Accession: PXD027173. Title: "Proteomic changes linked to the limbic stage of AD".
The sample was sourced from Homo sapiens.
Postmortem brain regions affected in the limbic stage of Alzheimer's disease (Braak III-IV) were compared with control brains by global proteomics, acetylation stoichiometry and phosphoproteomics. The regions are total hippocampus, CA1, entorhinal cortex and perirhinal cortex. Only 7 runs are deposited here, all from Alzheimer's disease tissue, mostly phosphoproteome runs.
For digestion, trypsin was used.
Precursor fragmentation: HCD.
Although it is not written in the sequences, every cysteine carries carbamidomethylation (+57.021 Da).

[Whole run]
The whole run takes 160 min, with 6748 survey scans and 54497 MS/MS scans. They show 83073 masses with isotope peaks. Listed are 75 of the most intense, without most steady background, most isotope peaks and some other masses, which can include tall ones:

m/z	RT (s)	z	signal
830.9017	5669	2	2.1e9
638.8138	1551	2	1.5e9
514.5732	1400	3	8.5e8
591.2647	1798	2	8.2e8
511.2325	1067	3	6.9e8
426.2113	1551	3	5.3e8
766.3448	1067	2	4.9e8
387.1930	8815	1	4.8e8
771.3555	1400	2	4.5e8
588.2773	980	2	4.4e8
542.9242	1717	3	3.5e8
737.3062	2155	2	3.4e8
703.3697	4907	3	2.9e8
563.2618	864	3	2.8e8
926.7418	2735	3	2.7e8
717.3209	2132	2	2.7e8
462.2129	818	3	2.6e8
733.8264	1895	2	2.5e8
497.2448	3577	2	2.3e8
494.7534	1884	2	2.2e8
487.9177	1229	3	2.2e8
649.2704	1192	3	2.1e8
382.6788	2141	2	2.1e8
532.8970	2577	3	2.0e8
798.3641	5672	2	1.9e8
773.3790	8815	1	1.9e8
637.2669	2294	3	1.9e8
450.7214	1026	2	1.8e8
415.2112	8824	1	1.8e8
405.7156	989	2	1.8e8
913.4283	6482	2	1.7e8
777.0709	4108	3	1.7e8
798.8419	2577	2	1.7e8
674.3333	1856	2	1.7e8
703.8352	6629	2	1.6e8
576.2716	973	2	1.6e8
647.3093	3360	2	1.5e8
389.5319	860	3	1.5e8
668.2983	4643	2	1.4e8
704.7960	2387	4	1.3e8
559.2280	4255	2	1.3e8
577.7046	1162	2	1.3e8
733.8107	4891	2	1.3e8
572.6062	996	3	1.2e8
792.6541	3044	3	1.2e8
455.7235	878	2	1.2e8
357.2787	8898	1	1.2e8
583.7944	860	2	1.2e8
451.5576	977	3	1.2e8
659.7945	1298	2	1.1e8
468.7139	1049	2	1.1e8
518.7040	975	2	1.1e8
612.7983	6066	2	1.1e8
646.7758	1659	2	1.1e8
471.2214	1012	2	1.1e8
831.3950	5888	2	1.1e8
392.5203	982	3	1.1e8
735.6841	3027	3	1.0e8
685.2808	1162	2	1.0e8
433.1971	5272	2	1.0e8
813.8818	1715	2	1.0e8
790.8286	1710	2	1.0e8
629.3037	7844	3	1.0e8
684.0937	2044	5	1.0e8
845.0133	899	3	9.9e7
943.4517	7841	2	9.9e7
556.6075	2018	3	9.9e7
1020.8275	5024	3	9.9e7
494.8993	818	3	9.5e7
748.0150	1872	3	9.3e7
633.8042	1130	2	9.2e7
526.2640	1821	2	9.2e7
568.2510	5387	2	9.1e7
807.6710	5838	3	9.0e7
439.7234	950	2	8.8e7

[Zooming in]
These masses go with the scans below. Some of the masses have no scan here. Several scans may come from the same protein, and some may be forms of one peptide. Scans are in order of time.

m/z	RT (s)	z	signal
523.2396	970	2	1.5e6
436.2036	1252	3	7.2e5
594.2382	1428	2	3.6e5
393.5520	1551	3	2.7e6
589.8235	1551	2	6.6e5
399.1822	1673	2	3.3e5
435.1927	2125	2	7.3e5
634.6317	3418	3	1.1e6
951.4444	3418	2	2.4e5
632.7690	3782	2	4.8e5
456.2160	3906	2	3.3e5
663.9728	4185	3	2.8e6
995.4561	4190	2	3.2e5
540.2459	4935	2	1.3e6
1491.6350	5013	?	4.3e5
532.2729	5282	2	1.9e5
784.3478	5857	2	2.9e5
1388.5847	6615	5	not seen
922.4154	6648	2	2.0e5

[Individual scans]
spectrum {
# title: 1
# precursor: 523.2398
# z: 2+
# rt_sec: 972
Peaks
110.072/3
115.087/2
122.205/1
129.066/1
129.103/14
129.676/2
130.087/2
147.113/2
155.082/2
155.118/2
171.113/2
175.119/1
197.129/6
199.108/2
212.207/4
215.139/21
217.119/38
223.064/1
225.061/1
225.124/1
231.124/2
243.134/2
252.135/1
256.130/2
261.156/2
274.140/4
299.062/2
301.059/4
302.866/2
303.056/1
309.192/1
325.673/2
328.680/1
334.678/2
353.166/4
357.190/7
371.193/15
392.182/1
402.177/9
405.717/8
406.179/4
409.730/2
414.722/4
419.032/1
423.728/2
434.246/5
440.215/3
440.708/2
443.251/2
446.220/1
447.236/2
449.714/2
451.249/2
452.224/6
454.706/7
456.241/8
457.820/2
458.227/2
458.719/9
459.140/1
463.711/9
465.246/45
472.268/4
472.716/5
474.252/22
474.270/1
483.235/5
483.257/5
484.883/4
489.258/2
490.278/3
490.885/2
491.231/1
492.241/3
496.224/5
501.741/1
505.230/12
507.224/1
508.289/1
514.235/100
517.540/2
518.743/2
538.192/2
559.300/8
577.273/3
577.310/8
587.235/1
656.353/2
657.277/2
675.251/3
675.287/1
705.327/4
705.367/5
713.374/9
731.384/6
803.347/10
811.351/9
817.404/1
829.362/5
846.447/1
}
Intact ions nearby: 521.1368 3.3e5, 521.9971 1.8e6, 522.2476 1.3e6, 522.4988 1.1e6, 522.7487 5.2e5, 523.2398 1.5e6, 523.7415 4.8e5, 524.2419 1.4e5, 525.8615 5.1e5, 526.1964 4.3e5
Top candidate: EIKHS[+79.9663]PGPT
Reliability: 0.99
Also possible: none close
From: Optineurin (OPTN, Q96CV9)
Labelled peaks: 514.235: parent-H2O^2 | 217.119: y2 | 474.252: parent-H3PO4^2 | 215.139: a2 | 371.193: y4 | 803.347: y7 | 402.177: y7^2 | 811.351: b7-H2O | 458.719: y8^2 | 463.711: b8^2 | 577.310: b5-H3PO4 | 454.706: b8-H2O^2 | 731.384: b7-H3PO4 | 705.367: y7-H3PO4 | 829.362: b7 | 274.140: y3 | 406.179: b7-H2O^2 | 414.722: b8-H3PO4^2 | 490.278: b4-H2O | 675.251: y6 | 440.215: y5-H3PO4 | 577.273: y6-H3PO4 | 110.072: imm(H) | 243.134: b2 | 199.108: y2-H2O | 538.192: y5 | 155.082: internal-PG | 449.714: y8-H2O^2 | 657.277: b5-H2O | 256.130: y3-H2O | 409.730: y8-H3PO4^2 | 675.287: b5 | 252.135: internal-PGP | 459.140: internal-HS[+79.9663]PG | 225.124: b2-H2O | 508.289: b4

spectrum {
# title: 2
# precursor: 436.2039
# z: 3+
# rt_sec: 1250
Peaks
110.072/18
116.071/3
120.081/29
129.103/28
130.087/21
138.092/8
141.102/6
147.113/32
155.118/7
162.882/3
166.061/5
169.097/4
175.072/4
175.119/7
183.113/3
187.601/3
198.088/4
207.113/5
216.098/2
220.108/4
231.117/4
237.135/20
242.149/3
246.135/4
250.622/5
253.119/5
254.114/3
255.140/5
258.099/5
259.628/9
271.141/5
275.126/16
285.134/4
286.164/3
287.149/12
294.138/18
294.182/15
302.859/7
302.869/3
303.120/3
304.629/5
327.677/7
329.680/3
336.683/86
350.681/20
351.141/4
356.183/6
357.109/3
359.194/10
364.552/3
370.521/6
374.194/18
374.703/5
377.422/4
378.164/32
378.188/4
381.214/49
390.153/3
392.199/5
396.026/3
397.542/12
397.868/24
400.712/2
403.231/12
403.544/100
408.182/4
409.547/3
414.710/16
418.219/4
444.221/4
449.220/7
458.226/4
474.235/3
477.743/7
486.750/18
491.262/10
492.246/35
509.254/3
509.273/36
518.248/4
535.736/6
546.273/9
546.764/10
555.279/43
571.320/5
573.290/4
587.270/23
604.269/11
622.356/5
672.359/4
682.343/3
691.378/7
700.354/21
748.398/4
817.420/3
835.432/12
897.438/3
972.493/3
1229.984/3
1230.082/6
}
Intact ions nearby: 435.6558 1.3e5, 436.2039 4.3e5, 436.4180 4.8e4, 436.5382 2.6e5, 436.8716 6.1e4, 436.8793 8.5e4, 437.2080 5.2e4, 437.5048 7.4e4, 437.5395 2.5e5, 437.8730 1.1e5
Top candidate: VHHSGS[+79.9663]IQSFK
Reliability: 0.99
Also possible: none close
From: Anoctamin-3 (ANO3, Q9BYT9)
Labelled peaks: 403.544: parent-H3PO4^3 | 381.214: y3 | 555.279: y10-H3PO4^2 | 509.273: y4 | 492.246: y4-NH3 | 147.113: y1 | 120.081: imm(F) | 129.103: y1-H2O | 587.270: b6-H3PO4 | 700.354: b7-H3PO4 | 130.087: y1-NH3 | 350.681: b7-H3PO4^2 | 237.135: b2 | 110.072: imm(H) | 374.194: b3 | 486.750: y9-H3PO4^2 | 294.138: b6-H3PO4^2 | 414.710: b8-H3PO4^2 | 275.126: internal-HH | 294.182: y2 | 835.432: y8-H3PO4 | 604.269: y10^2 | 491.262: y4-H2O | 259.628: b5^2 | 691.378: y6-H3PO4 | 356.183: b3-H2O | 535.736: y9^2 | 622.356: y5 | 374.703: y7-H3PO4^2 | 250.622: b5-H2O^2 | 255.140: y4^2 | 418.219: y8-H3PO4^2 | 231.117: b4^2 | 518.248: b5 | 246.135: y4-H2O^2 | 198.088: internal-QS-H2O | 748.398: y7-H3PO4 | 458.226: b9-H3PO4^2 | 187.601: b3^2 | 972.493: y9-H3PO4 | 242.149: internal-IQ | 216.098: internal-QS

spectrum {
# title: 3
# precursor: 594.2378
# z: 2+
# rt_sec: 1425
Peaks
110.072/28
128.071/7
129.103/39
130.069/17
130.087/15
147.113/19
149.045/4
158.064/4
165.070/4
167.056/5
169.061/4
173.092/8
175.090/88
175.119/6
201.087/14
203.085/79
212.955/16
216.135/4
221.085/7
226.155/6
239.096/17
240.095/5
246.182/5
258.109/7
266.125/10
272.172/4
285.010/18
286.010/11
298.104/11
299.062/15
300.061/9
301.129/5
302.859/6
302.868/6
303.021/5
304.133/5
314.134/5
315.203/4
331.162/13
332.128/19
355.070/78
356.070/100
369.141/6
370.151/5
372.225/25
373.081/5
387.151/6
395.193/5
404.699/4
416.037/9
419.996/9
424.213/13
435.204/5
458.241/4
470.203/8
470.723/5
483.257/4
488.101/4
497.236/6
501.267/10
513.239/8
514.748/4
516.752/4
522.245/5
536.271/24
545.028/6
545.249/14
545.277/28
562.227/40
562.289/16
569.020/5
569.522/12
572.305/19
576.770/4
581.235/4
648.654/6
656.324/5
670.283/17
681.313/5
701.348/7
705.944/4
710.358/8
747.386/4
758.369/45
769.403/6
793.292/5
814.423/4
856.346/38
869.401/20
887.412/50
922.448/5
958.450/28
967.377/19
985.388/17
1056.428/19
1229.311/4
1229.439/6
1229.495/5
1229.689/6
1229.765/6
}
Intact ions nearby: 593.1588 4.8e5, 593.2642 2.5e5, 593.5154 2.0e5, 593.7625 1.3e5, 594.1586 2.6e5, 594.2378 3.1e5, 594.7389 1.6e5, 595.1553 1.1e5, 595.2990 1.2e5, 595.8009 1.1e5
Top candidate: MAEGEAEGS[+79.9663]VK
Reliability: 0.99
Also possible: none close
From: Optineurin (OPTN, Q96CV9)
Labelled peaks: 175.090: a2 | 203.085: b2 | 887.412: y9-H3PO4 | 758.369: y8-H3PO4 | 129.103: y1-H2O | 856.346: y8 | 958.450: y10-H3PO4 | 372.225: y4-H3PO4 | 967.377: y9-H2O | 1056.428: y10 | 572.305: y6-H3PO4 | 332.128: b3 | 147.113: y1 | 670.283: y6 | 985.388: y9 | 130.087: y1-NH3 | 545.249: parent-H3PO4^2 | 501.267: y5-H3PO4 | 470.203: y4 | 258.109: internal-AEG | 701.348: y7-H3PO4 | 387.151: internal-AEGE | 246.182: y2 | 304.133: a3 | 315.203: y3-H3PO4 | 581.235: y5-H2O

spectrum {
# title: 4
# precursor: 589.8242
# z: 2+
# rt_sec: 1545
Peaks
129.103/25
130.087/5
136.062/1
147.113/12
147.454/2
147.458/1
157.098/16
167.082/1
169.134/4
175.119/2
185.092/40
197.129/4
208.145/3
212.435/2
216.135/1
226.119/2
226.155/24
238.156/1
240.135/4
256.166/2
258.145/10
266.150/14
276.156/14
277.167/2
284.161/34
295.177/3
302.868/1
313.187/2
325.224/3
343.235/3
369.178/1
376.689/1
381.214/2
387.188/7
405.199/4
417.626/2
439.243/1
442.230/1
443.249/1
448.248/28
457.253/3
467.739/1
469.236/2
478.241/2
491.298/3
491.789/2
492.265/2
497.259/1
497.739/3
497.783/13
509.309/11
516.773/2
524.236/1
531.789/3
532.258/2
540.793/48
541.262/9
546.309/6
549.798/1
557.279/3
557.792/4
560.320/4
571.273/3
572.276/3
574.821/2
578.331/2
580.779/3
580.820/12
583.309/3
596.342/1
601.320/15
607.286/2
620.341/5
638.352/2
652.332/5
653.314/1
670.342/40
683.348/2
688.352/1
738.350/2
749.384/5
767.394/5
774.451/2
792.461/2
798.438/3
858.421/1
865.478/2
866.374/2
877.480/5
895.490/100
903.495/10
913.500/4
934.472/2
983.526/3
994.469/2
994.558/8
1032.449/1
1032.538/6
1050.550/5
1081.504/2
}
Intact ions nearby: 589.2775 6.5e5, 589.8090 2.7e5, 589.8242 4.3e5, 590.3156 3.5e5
Top candidate: SPVEGLGRAHR
Reliability: 0.90
Also possible: none close
From: U5 small nuclear ribonucleoprotein TSSC4 (TSSC4, Q9Y5U2)
Labelled peaks: 895.490: y8 | 185.092: b2 | 284.161: b3 | 448.248: y8^2 | 157.098: a2 | 266.150: b3-H2O | 497.783: y9^2 | 580.820: parent-H2O^2 | 994.558: y9 | 546.309: y10^2 | 877.480: y8-H2O | 197.129: internal-PV | 169.134: internal-PV-CO | 583.309: b6 | 175.119: y1 | 256.166: a3 | 439.243: y8-H2O^2 | 596.342: y5 | 167.082: b2-H2O

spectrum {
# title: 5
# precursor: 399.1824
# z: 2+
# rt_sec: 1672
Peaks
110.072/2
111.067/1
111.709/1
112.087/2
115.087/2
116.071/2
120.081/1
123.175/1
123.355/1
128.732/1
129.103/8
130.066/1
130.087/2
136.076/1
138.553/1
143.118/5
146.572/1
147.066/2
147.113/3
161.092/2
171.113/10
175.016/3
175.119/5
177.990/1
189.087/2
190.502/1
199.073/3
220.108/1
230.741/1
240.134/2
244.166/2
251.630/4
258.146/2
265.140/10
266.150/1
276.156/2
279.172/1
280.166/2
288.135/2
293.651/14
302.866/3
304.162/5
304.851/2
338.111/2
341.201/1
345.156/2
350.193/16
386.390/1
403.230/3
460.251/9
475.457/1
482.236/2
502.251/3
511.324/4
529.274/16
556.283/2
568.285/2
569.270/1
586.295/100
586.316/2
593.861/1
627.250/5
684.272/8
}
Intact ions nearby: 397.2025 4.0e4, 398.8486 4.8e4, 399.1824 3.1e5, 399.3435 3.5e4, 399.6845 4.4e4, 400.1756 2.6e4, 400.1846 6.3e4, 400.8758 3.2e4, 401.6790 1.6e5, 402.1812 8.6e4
Top candidate: IGS[+79.9663]GVER
Reliability: 0.99
Also possible: none close
From: Heterogeneous nuclear ribonucleoprotein M (HNRNPM, P52272)
Labelled peaks: 586.295: y6-H3PO4 | 350.193: parent-H3PO4^2 | 529.274: y5-H3PO4 | 293.651: y6-H3PO4^2 | 265.140: y5-H3PO4^2 | 171.113: b2 | 460.251: y4 | 684.272: y6 | 175.119: y1 | 627.250: y5 | 304.162: y2 | 143.118: a2 | 403.230: y3 | 240.134: b3-H3PO4 | 112.087: imm(R-NH3) | 338.111: b3

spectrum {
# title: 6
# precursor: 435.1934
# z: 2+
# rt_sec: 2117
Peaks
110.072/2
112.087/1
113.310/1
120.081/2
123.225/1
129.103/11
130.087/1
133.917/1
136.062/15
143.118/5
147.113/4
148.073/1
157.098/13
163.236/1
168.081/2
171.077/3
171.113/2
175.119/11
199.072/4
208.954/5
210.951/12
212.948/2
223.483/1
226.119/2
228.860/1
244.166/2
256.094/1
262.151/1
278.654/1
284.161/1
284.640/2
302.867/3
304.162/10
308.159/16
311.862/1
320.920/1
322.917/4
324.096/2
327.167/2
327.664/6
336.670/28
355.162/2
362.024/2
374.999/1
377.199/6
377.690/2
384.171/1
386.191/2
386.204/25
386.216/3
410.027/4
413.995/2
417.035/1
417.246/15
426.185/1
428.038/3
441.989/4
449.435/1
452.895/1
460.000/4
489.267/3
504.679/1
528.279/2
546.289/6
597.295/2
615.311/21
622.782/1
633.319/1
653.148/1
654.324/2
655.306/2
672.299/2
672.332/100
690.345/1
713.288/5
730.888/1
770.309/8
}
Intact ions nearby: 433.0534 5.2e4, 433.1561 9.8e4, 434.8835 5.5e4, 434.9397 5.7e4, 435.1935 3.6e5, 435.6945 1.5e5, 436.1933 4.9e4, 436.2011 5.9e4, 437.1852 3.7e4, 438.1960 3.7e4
Top candidate: VGS[+79.9663]EIER
Reliability: 0.99
Also possible: none close
From: Heterogeneous nuclear ribonucleoprotein M (HNRNPM, P52272)
Labelled peaks: 672.332: y6-H3PO4 | 336.670: y6-H3PO4^2 | 386.204: parent-H3PO4^2 | 615.311: y5-H3PO4 | 308.159: y5-H3PO4^2 | 417.246: y3 | 157.098: b2 | 129.103: a2 | 175.119: y1 | 304.162: y2 | 770.309: y6 | 546.289: y4 | 713.288: y5 | 324.096: b3 | 355.162: b4-H3PO4 | 528.279: y4-H2O | 226.119: b3-H3PO4 | 597.295: b6-H3PO4 | 426.185: parent-H2O^2 | 112.087: imm(R-NH3)

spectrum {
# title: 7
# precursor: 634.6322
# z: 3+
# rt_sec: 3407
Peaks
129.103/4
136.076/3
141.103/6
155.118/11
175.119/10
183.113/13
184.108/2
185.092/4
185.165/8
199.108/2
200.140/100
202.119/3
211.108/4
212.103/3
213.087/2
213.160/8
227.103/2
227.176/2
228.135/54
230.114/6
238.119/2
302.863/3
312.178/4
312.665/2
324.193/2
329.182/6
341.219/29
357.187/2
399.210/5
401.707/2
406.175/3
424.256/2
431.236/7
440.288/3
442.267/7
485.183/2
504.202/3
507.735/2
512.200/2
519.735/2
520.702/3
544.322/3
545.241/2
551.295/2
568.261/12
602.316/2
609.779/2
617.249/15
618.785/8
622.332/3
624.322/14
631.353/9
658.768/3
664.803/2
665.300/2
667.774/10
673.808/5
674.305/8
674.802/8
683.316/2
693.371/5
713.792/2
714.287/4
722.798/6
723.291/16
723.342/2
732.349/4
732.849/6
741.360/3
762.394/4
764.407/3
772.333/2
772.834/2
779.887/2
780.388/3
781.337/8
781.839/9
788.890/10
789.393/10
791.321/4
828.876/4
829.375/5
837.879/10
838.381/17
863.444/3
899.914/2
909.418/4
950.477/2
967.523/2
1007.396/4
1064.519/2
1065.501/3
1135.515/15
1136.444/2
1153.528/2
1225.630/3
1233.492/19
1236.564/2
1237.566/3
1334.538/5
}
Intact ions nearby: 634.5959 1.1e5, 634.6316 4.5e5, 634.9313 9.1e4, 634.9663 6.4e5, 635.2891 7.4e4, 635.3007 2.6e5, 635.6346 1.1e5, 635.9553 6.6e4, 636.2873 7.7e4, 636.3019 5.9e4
Top candidate: NILVQTPESES[+79.9663]PQSHR
Reliability: 0.98
Also possible: none close
From: E3 ubiquitin-protein ligase TRIM9 (TRIM9, Q9C026)
Labelled peaks: 200.140: a2 | 228.135: b2 | 341.219: b3 | 1233.492: y10 | 838.381: y14^2+i | 723.291: y12-NH3^2 | 1135.515: y10-H3PO4 | 617.249: y10^2 | 624.322: y5 | 568.261: y10-H3PO4^2 | 789.393: y14-H3PO4^2+i | 175.119: y1 | 667.774: y11^2 | 837.879: y14^2 | 788.890: y14-H3PO4^2 | 781.839: y13^2+i | 618.785: y11-H3PO4^2 | 781.337: y13^2 | 185.165: internal-LV-CO | 213.160: internal-LV | 442.267: internal-LVQT | 230.114: internal-QT | 732.849: y13-H3PO4^2+i | 329.182: internal-VQT | 722.798: y12-H2O^2 | 399.210: y3 | 829.375: y14-H2O^2+i | 1334.538: y11 | 791.321: y6 | 312.178: y2 | 1007.396: y8 | 909.418: y8-H3PO4 | 732.349: y13-H3PO4^2 | 828.876: y14-H2O^2 | 211.108: b2-NH3 | 212.103: internal-QT-H2O | 440.288: b4 | 504.202: y8^2 | 658.768: y11-H2O^2 | 202.119: internal-QT-CO | 1237.566: y11-H3PO4+i | 772.834: y13-H2O^2+i | 227.103: internal-PE | 1236.564: y11-H3PO4 | 199.108: internal-TP | 772.333: y13-H2O^2 | 227.176: internal-IL | 1136.444: y9 | 324.193: b3-NH3 | 312.665: y5^2 | 519.735: y9-H3PO4^2

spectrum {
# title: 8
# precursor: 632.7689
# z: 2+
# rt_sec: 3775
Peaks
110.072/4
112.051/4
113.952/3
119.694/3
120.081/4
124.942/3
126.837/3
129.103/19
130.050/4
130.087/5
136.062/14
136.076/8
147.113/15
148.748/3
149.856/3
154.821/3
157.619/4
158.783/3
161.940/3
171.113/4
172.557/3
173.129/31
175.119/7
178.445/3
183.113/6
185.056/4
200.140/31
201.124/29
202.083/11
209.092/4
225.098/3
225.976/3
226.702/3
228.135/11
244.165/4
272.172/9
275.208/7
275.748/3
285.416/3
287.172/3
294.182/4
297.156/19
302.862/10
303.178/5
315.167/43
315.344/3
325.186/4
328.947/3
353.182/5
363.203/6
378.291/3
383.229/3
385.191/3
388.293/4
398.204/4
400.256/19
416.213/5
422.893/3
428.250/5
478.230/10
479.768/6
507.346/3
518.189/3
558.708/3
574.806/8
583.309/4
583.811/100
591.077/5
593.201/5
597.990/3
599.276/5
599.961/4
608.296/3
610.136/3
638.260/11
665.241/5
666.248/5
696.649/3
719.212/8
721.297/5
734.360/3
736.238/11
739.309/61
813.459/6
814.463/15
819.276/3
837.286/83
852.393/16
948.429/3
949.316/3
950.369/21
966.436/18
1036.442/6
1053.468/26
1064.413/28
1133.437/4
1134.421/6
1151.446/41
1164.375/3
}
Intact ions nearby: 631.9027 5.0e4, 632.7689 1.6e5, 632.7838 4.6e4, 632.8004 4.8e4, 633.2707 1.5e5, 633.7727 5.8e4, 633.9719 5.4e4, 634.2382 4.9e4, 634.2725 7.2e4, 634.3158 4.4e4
Top candidate: ISNITCDS[+79.9663]FK
Reliability: 0.99
Also possible: none close
From: Phytanoyl-CoA hydroxylase-interacting protein-like (PHYHIPL, Q96FC7)
Labelled peaks: 837.286: y6 | 739.309: y6-H3PO4 | 315.167: b3 | 1151.446: y9 | 173.129: a2 | 200.140: internal-NI-CO | 201.124: b2 | 1064.413: y8 | 1053.468: y9-H3PO4 | 950.369: y7 | 129.103: y1-H2O | 297.156: b3-H2O | 400.256: a4 | 966.436: y8-H3PO4 | 852.393: y7-H3PO4 | 147.113: y1 | 638.260: y5-H3PO4 | 228.135: internal-NI | 202.083: internal-SN | 736.238: y5 | 478.230: y4-H3PO4 | 719.212: y5-NH3 | 1134.421: y9-NH3 | 363.203: y3-H3PO4 | 183.113: b2-H2O | 130.087: y1-NH3 | 416.213: internal-SNIT | 428.250: b4 | 120.081: imm(F) | 294.182: y2 | 1133.437: y9-H2O | 819.276: y6-H2O | 287.172: a3

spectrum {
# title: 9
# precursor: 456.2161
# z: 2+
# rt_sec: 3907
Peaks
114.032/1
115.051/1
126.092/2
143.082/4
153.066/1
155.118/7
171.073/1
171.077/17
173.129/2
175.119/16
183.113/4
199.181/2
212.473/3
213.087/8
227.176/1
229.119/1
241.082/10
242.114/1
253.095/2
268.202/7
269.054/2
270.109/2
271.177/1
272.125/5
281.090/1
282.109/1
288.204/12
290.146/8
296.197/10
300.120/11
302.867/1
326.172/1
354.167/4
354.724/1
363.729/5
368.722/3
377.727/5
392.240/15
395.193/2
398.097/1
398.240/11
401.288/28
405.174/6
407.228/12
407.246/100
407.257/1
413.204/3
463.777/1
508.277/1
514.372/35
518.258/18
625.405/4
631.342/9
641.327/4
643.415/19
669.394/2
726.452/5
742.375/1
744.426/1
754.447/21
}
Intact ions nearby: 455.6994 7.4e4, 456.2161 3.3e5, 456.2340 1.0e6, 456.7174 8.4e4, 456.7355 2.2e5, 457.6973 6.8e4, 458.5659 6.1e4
Top candidate: S[+79.9663]LILDDR
Reliability: 0.99
Also possible: none close
From: E3 ubiquitin-protein ligase TRIM9 (TRIM9, Q9C026)
Labelled peaks: 518.258: y4 | 175.119: y1 | 407.228: parent-H3PO4^2 | 296.197: b3-H3PO4 | 631.342: y5 | 290.146: y2 | 405.174: y3 | 183.113: b2-H3PO4 | 253.095: a2 | 744.426: y6 | 281.090: b2

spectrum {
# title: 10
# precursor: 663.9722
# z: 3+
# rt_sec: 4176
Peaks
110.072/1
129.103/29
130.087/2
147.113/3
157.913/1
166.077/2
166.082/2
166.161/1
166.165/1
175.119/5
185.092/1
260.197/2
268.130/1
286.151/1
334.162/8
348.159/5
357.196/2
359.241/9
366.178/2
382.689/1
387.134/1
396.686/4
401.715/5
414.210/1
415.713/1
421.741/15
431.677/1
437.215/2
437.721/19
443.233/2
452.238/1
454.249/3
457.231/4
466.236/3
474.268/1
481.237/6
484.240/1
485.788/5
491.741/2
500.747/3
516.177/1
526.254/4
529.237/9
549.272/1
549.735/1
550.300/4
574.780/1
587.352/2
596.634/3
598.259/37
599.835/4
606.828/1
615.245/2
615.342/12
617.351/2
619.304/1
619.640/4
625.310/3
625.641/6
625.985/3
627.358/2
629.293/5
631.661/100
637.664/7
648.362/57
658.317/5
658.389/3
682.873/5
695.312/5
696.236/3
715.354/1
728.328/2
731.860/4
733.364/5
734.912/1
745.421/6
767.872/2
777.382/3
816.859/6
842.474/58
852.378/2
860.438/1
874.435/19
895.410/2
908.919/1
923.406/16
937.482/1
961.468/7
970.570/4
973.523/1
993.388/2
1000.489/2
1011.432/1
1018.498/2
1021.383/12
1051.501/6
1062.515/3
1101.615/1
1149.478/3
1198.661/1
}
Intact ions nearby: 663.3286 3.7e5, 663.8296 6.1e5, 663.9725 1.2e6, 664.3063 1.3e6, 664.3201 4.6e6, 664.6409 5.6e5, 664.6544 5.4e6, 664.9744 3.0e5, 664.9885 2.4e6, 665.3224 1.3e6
Top candidate: LDHALNS[+79.9663]PTSPCEEVIK
Reliability: 0.99
Also possible: none close
From: Phytanoyl-CoA hydroxylase-interacting protein-like (PHYHIPL, Q96FC7)
Labelled peaks: 598.259: b11-H2O^2 | 129.103: y1-H2O | 437.721: y7^2 | 874.435: y7 | 961.468: y8 | 481.237: y8^2 | 733.364: b7-H3PO4 | 550.300: b5 | 147.113: y1 | 777.382: y6 | 466.236: b9-H3PO4^2 | 1062.515: y9 | 437.215: b4 | 615.245: internal-PCEEV | 366.178: b3 | 260.197: y2 | 728.328: internal-PCEEVI | 1018.498: b10-H3PO4 | 130.087: y1-NH3 | 617.351: y5 | 415.713: b8-H3PO4^2 | 516.177: internal-PCEE | 1011.432: b9-H2O | 549.735: b10-H2O^2 | 110.072: imm(H) | 387.134: internal-PCE

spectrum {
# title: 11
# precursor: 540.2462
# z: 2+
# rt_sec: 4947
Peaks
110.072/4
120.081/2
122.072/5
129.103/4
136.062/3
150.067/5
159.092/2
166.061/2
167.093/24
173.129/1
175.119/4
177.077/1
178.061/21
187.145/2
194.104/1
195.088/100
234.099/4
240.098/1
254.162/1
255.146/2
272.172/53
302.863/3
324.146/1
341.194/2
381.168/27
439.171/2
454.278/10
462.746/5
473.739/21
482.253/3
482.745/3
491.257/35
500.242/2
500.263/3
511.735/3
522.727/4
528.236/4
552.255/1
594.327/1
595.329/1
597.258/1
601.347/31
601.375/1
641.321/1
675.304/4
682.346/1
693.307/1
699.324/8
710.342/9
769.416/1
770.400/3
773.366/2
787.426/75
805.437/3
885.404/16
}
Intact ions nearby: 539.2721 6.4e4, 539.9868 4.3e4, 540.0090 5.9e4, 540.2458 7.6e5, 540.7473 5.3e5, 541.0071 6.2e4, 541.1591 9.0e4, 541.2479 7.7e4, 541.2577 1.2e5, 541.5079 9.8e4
Top candidate: GHWFLS[+79.9663]PR
Reliability: 0.99
Also possible: none close
From: Phytanoyl-CoA hydroxylase-interacting protein-like (PHYHIPL, Q96FC7) (or a close relative)
Labelled peaks: 195.088: b2 | 787.426: y6-H3PO4 | 272.172: y2 | 491.257: parent-H3PO4^2 | 601.347: y5-H3PO4 | 381.168: b3 | 167.093: a2 | 885.404: y6 | 454.278: y4-H3PO4 | 710.342: b6-H3PO4 | 699.324: y5 | 462.746: y7-H3PO4^2 | 528.236: b4 | 175.119: y1 | 110.072: imm(H) | 511.735: y7^2 | 439.171: y3 | 255.146: y2-NH3 | 500.242: a4 | 120.081: imm(F) | 341.194: y3-H3PO4 | 159.092: imm(W) | 177.077: b2-H2O | 254.162: y2-H2O | 552.255: y4 | 324.146: internal-HW | 641.321: b5

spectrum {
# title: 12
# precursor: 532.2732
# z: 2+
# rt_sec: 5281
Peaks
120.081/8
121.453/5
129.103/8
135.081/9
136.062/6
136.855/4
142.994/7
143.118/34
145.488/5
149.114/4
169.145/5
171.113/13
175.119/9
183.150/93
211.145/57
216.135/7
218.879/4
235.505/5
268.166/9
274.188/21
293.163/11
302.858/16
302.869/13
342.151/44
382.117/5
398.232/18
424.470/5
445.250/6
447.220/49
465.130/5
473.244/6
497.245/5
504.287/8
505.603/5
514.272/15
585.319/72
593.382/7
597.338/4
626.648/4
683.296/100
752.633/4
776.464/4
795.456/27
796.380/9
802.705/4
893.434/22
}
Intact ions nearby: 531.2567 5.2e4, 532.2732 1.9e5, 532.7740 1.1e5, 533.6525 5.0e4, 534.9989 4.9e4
Top candidate: AVPLPMT[+79.9663]VR
Reliability: 0.99
Also possible: none close
From: Phytanoyl-CoA hydroxylase-interacting protein-like (PHYHIPL, Q96FC7) (or a close relative)
Labelled peaks: 683.296: y5 | 183.150: internal-PL-CO | 585.319: y5-H3PO4 | 211.145: internal-PL | 447.220: y7^2 | 342.151: y5^2 | 143.118: a2 | 795.456: y7-H3PO4 | 893.434: y7 | 274.188: y2 | 398.232: y7-H3PO4^2 | 171.113: b2 | 293.163: y5-H3PO4^2 | 175.119: y1 | 796.380: y6 | 268.166: b3

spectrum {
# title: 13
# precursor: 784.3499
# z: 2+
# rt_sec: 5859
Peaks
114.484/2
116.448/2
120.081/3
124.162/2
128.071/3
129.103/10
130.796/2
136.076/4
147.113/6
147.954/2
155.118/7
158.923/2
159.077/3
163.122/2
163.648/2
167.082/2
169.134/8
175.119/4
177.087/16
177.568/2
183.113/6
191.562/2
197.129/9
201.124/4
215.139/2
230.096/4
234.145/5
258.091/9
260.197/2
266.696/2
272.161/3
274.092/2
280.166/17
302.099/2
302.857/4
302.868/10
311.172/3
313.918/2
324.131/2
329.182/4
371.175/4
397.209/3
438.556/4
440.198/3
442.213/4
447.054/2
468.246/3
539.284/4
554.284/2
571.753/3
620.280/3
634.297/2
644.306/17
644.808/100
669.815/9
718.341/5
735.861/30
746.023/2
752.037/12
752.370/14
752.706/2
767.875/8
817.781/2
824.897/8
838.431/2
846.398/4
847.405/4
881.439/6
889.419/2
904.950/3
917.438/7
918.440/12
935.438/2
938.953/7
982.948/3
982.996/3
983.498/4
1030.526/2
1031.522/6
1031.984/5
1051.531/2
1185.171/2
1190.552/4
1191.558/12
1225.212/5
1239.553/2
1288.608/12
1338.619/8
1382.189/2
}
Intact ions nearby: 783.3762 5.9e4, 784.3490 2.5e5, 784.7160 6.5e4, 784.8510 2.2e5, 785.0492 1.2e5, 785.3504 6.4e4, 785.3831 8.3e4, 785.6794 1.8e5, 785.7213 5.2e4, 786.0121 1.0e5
Top candidate: S[+79.9663]LPCLAQSYAYSK
Reliability: 0.99
Also possible: none close
From: Anoctamin-3 (ANO3, Q9BYT9)
Labelled peaks: 280.166: b3-H3PO4 | 644.306: y11^2 | 752.370: b7-H3PO4 | 129.103: y1-H2O | 917.438: y8 | 147.113: y1 | 183.113: b2-H3PO4 | 718.341: y6 | 234.145: y2 | 136.076: imm(Y) | 847.405: y7+i | 846.398: y7 | 1190.552: y10 | 468.246: y4 | 440.198: b4-H3PO4 | 397.209: y3 | 1030.526: y9

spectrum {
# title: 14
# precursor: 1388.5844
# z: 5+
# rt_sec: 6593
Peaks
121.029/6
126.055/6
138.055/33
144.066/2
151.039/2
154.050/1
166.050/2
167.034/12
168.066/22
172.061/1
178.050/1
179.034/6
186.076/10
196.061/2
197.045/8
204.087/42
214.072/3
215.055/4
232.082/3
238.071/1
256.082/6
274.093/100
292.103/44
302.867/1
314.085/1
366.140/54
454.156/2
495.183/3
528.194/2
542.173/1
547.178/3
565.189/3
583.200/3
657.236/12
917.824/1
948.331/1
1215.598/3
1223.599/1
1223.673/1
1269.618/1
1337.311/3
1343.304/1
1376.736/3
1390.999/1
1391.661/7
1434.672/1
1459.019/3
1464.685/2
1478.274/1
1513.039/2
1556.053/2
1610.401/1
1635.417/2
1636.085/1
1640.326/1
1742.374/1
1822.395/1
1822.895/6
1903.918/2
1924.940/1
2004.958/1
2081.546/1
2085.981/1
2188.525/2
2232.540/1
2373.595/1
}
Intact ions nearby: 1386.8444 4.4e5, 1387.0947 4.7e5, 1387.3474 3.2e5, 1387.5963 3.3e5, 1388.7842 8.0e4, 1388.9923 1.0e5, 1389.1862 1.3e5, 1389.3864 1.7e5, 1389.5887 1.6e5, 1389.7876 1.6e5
Top candidate: no reliable match

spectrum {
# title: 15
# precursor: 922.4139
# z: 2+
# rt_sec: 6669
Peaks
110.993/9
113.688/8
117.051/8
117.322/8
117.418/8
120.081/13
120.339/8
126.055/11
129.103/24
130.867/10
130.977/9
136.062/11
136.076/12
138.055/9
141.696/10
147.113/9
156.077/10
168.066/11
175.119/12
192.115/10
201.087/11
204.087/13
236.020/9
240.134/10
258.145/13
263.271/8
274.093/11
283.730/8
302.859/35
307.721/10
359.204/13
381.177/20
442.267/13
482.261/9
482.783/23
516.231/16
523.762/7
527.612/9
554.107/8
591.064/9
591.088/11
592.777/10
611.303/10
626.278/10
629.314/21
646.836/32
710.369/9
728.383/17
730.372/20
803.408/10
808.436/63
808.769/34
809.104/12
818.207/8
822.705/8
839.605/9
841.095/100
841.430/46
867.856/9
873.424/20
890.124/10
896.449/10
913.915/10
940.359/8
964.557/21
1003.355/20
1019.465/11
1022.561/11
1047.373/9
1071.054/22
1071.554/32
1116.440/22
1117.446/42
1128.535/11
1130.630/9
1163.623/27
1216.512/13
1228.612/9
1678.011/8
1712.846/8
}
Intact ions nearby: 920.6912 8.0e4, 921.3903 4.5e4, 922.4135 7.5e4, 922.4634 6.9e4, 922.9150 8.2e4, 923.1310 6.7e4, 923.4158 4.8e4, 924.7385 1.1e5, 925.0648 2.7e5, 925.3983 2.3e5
Top candidate: SGLEELVLSEM[+15.9949]NS[+79.9663]PSR
Reliability: 0.80
Also possible: SGLEELVLS[+79.9663]EM[+15.9949]NSPSR (0.10)
From: GRIP1-associated protein 1 (GRIPAP1, Q4V328)
Labelled peaks (first sequence): 1116.440: y9 | 629.314: b6 | 1003.355: y8 | 873.424: parent-H3PO4^2 | 728.383: b7 | 516.231: b5 | 359.204: y3 | 258.145: b3 | 175.119: y1 | 611.303: b6-H2O | 240.134: b3-H2O | 710.369: b7-H2O

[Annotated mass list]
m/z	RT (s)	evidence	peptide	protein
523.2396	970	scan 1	EIKHS[+79.9663]PGPT	OPTN
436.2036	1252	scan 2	VHHSGS[+79.9663]IQSFK	ANO3
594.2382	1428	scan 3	MAEGEAEGS[+79.9663]VK	OPTN
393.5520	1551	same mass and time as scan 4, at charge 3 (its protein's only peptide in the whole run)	SPVEGLGRAHR	TSSC4 (rests on one peptide)
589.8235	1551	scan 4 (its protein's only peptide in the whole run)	SPVEGLGRAHR	TSSC4 (rests on one peptide)
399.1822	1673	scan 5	IGS[+79.9663]GVER	HNRNPM
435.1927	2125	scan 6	VGS[+79.9663]EIER	HNRNPM
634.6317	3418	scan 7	NILVQTPESES[+79.9663]PQSHR	TRIM9
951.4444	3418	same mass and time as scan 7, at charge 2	NILVQTPESES[+79.9663]PQSHR	TRIM9
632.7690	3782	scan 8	ISNITCDS[+79.9663]FK	PHYHIPL
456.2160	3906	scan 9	S[+79.9663]LILDDR	TRIM9
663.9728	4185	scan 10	LDHALNS[+79.9663]PTSPCEEVIK	PHYHIPL
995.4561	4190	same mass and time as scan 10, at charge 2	LDHALNS[+79.9663]PTSPCEEVIK	PHYHIPL
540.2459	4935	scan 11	GHWFLS[+79.9663]PR	PHYHIPL (or a close relative)
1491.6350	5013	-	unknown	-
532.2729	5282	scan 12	AVPLPMT[+79.9663]VR	PHYHIPL (or a close relative)
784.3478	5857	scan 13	S[+79.9663]LPCLAQSYAYSK	ANO3
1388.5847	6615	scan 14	unknown	-
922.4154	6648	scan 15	SGLEELVLSEM[+15.9949]NS[+79.9663]PSR (site uncertain)	GRIPAP1

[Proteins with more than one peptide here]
- Scans 1 and 3: 2 peptides of Optineurin (OPTN, Q96CV9). These scans cover residues 183-202 of its 577 residues.
- Scans 2 and 13: 2 peptides of Anoctamin-3 (ANO3, Q9BYT9). These scans cover residues 2-12 and 36-48 of its 981 residues.
- Scans 5 and 6: 2 peptides of Heterogeneous nuclear ribonucleoprotein M (HNRNPM, P52272). These scans cover residues 430-436 and 479-485 of its 730 residues.
- Scans 7 and 9: 2 peptides of E3 ubiquitin-protein ligase TRIM9 (TRIM9, Q9C026). These scans cover residues 36-51 and 134-140 of its 710 residues.
- Scans 8, 10, 11 and 12: 4 peptides of Phytanoyl-CoA hydroxylase-interacting protein-like (PHYHIPL, Q96FC7). These scans cover residues 6-22, 58-67 and 111-127 of its 376 residues. 2 of the peptides could also come from a close relative.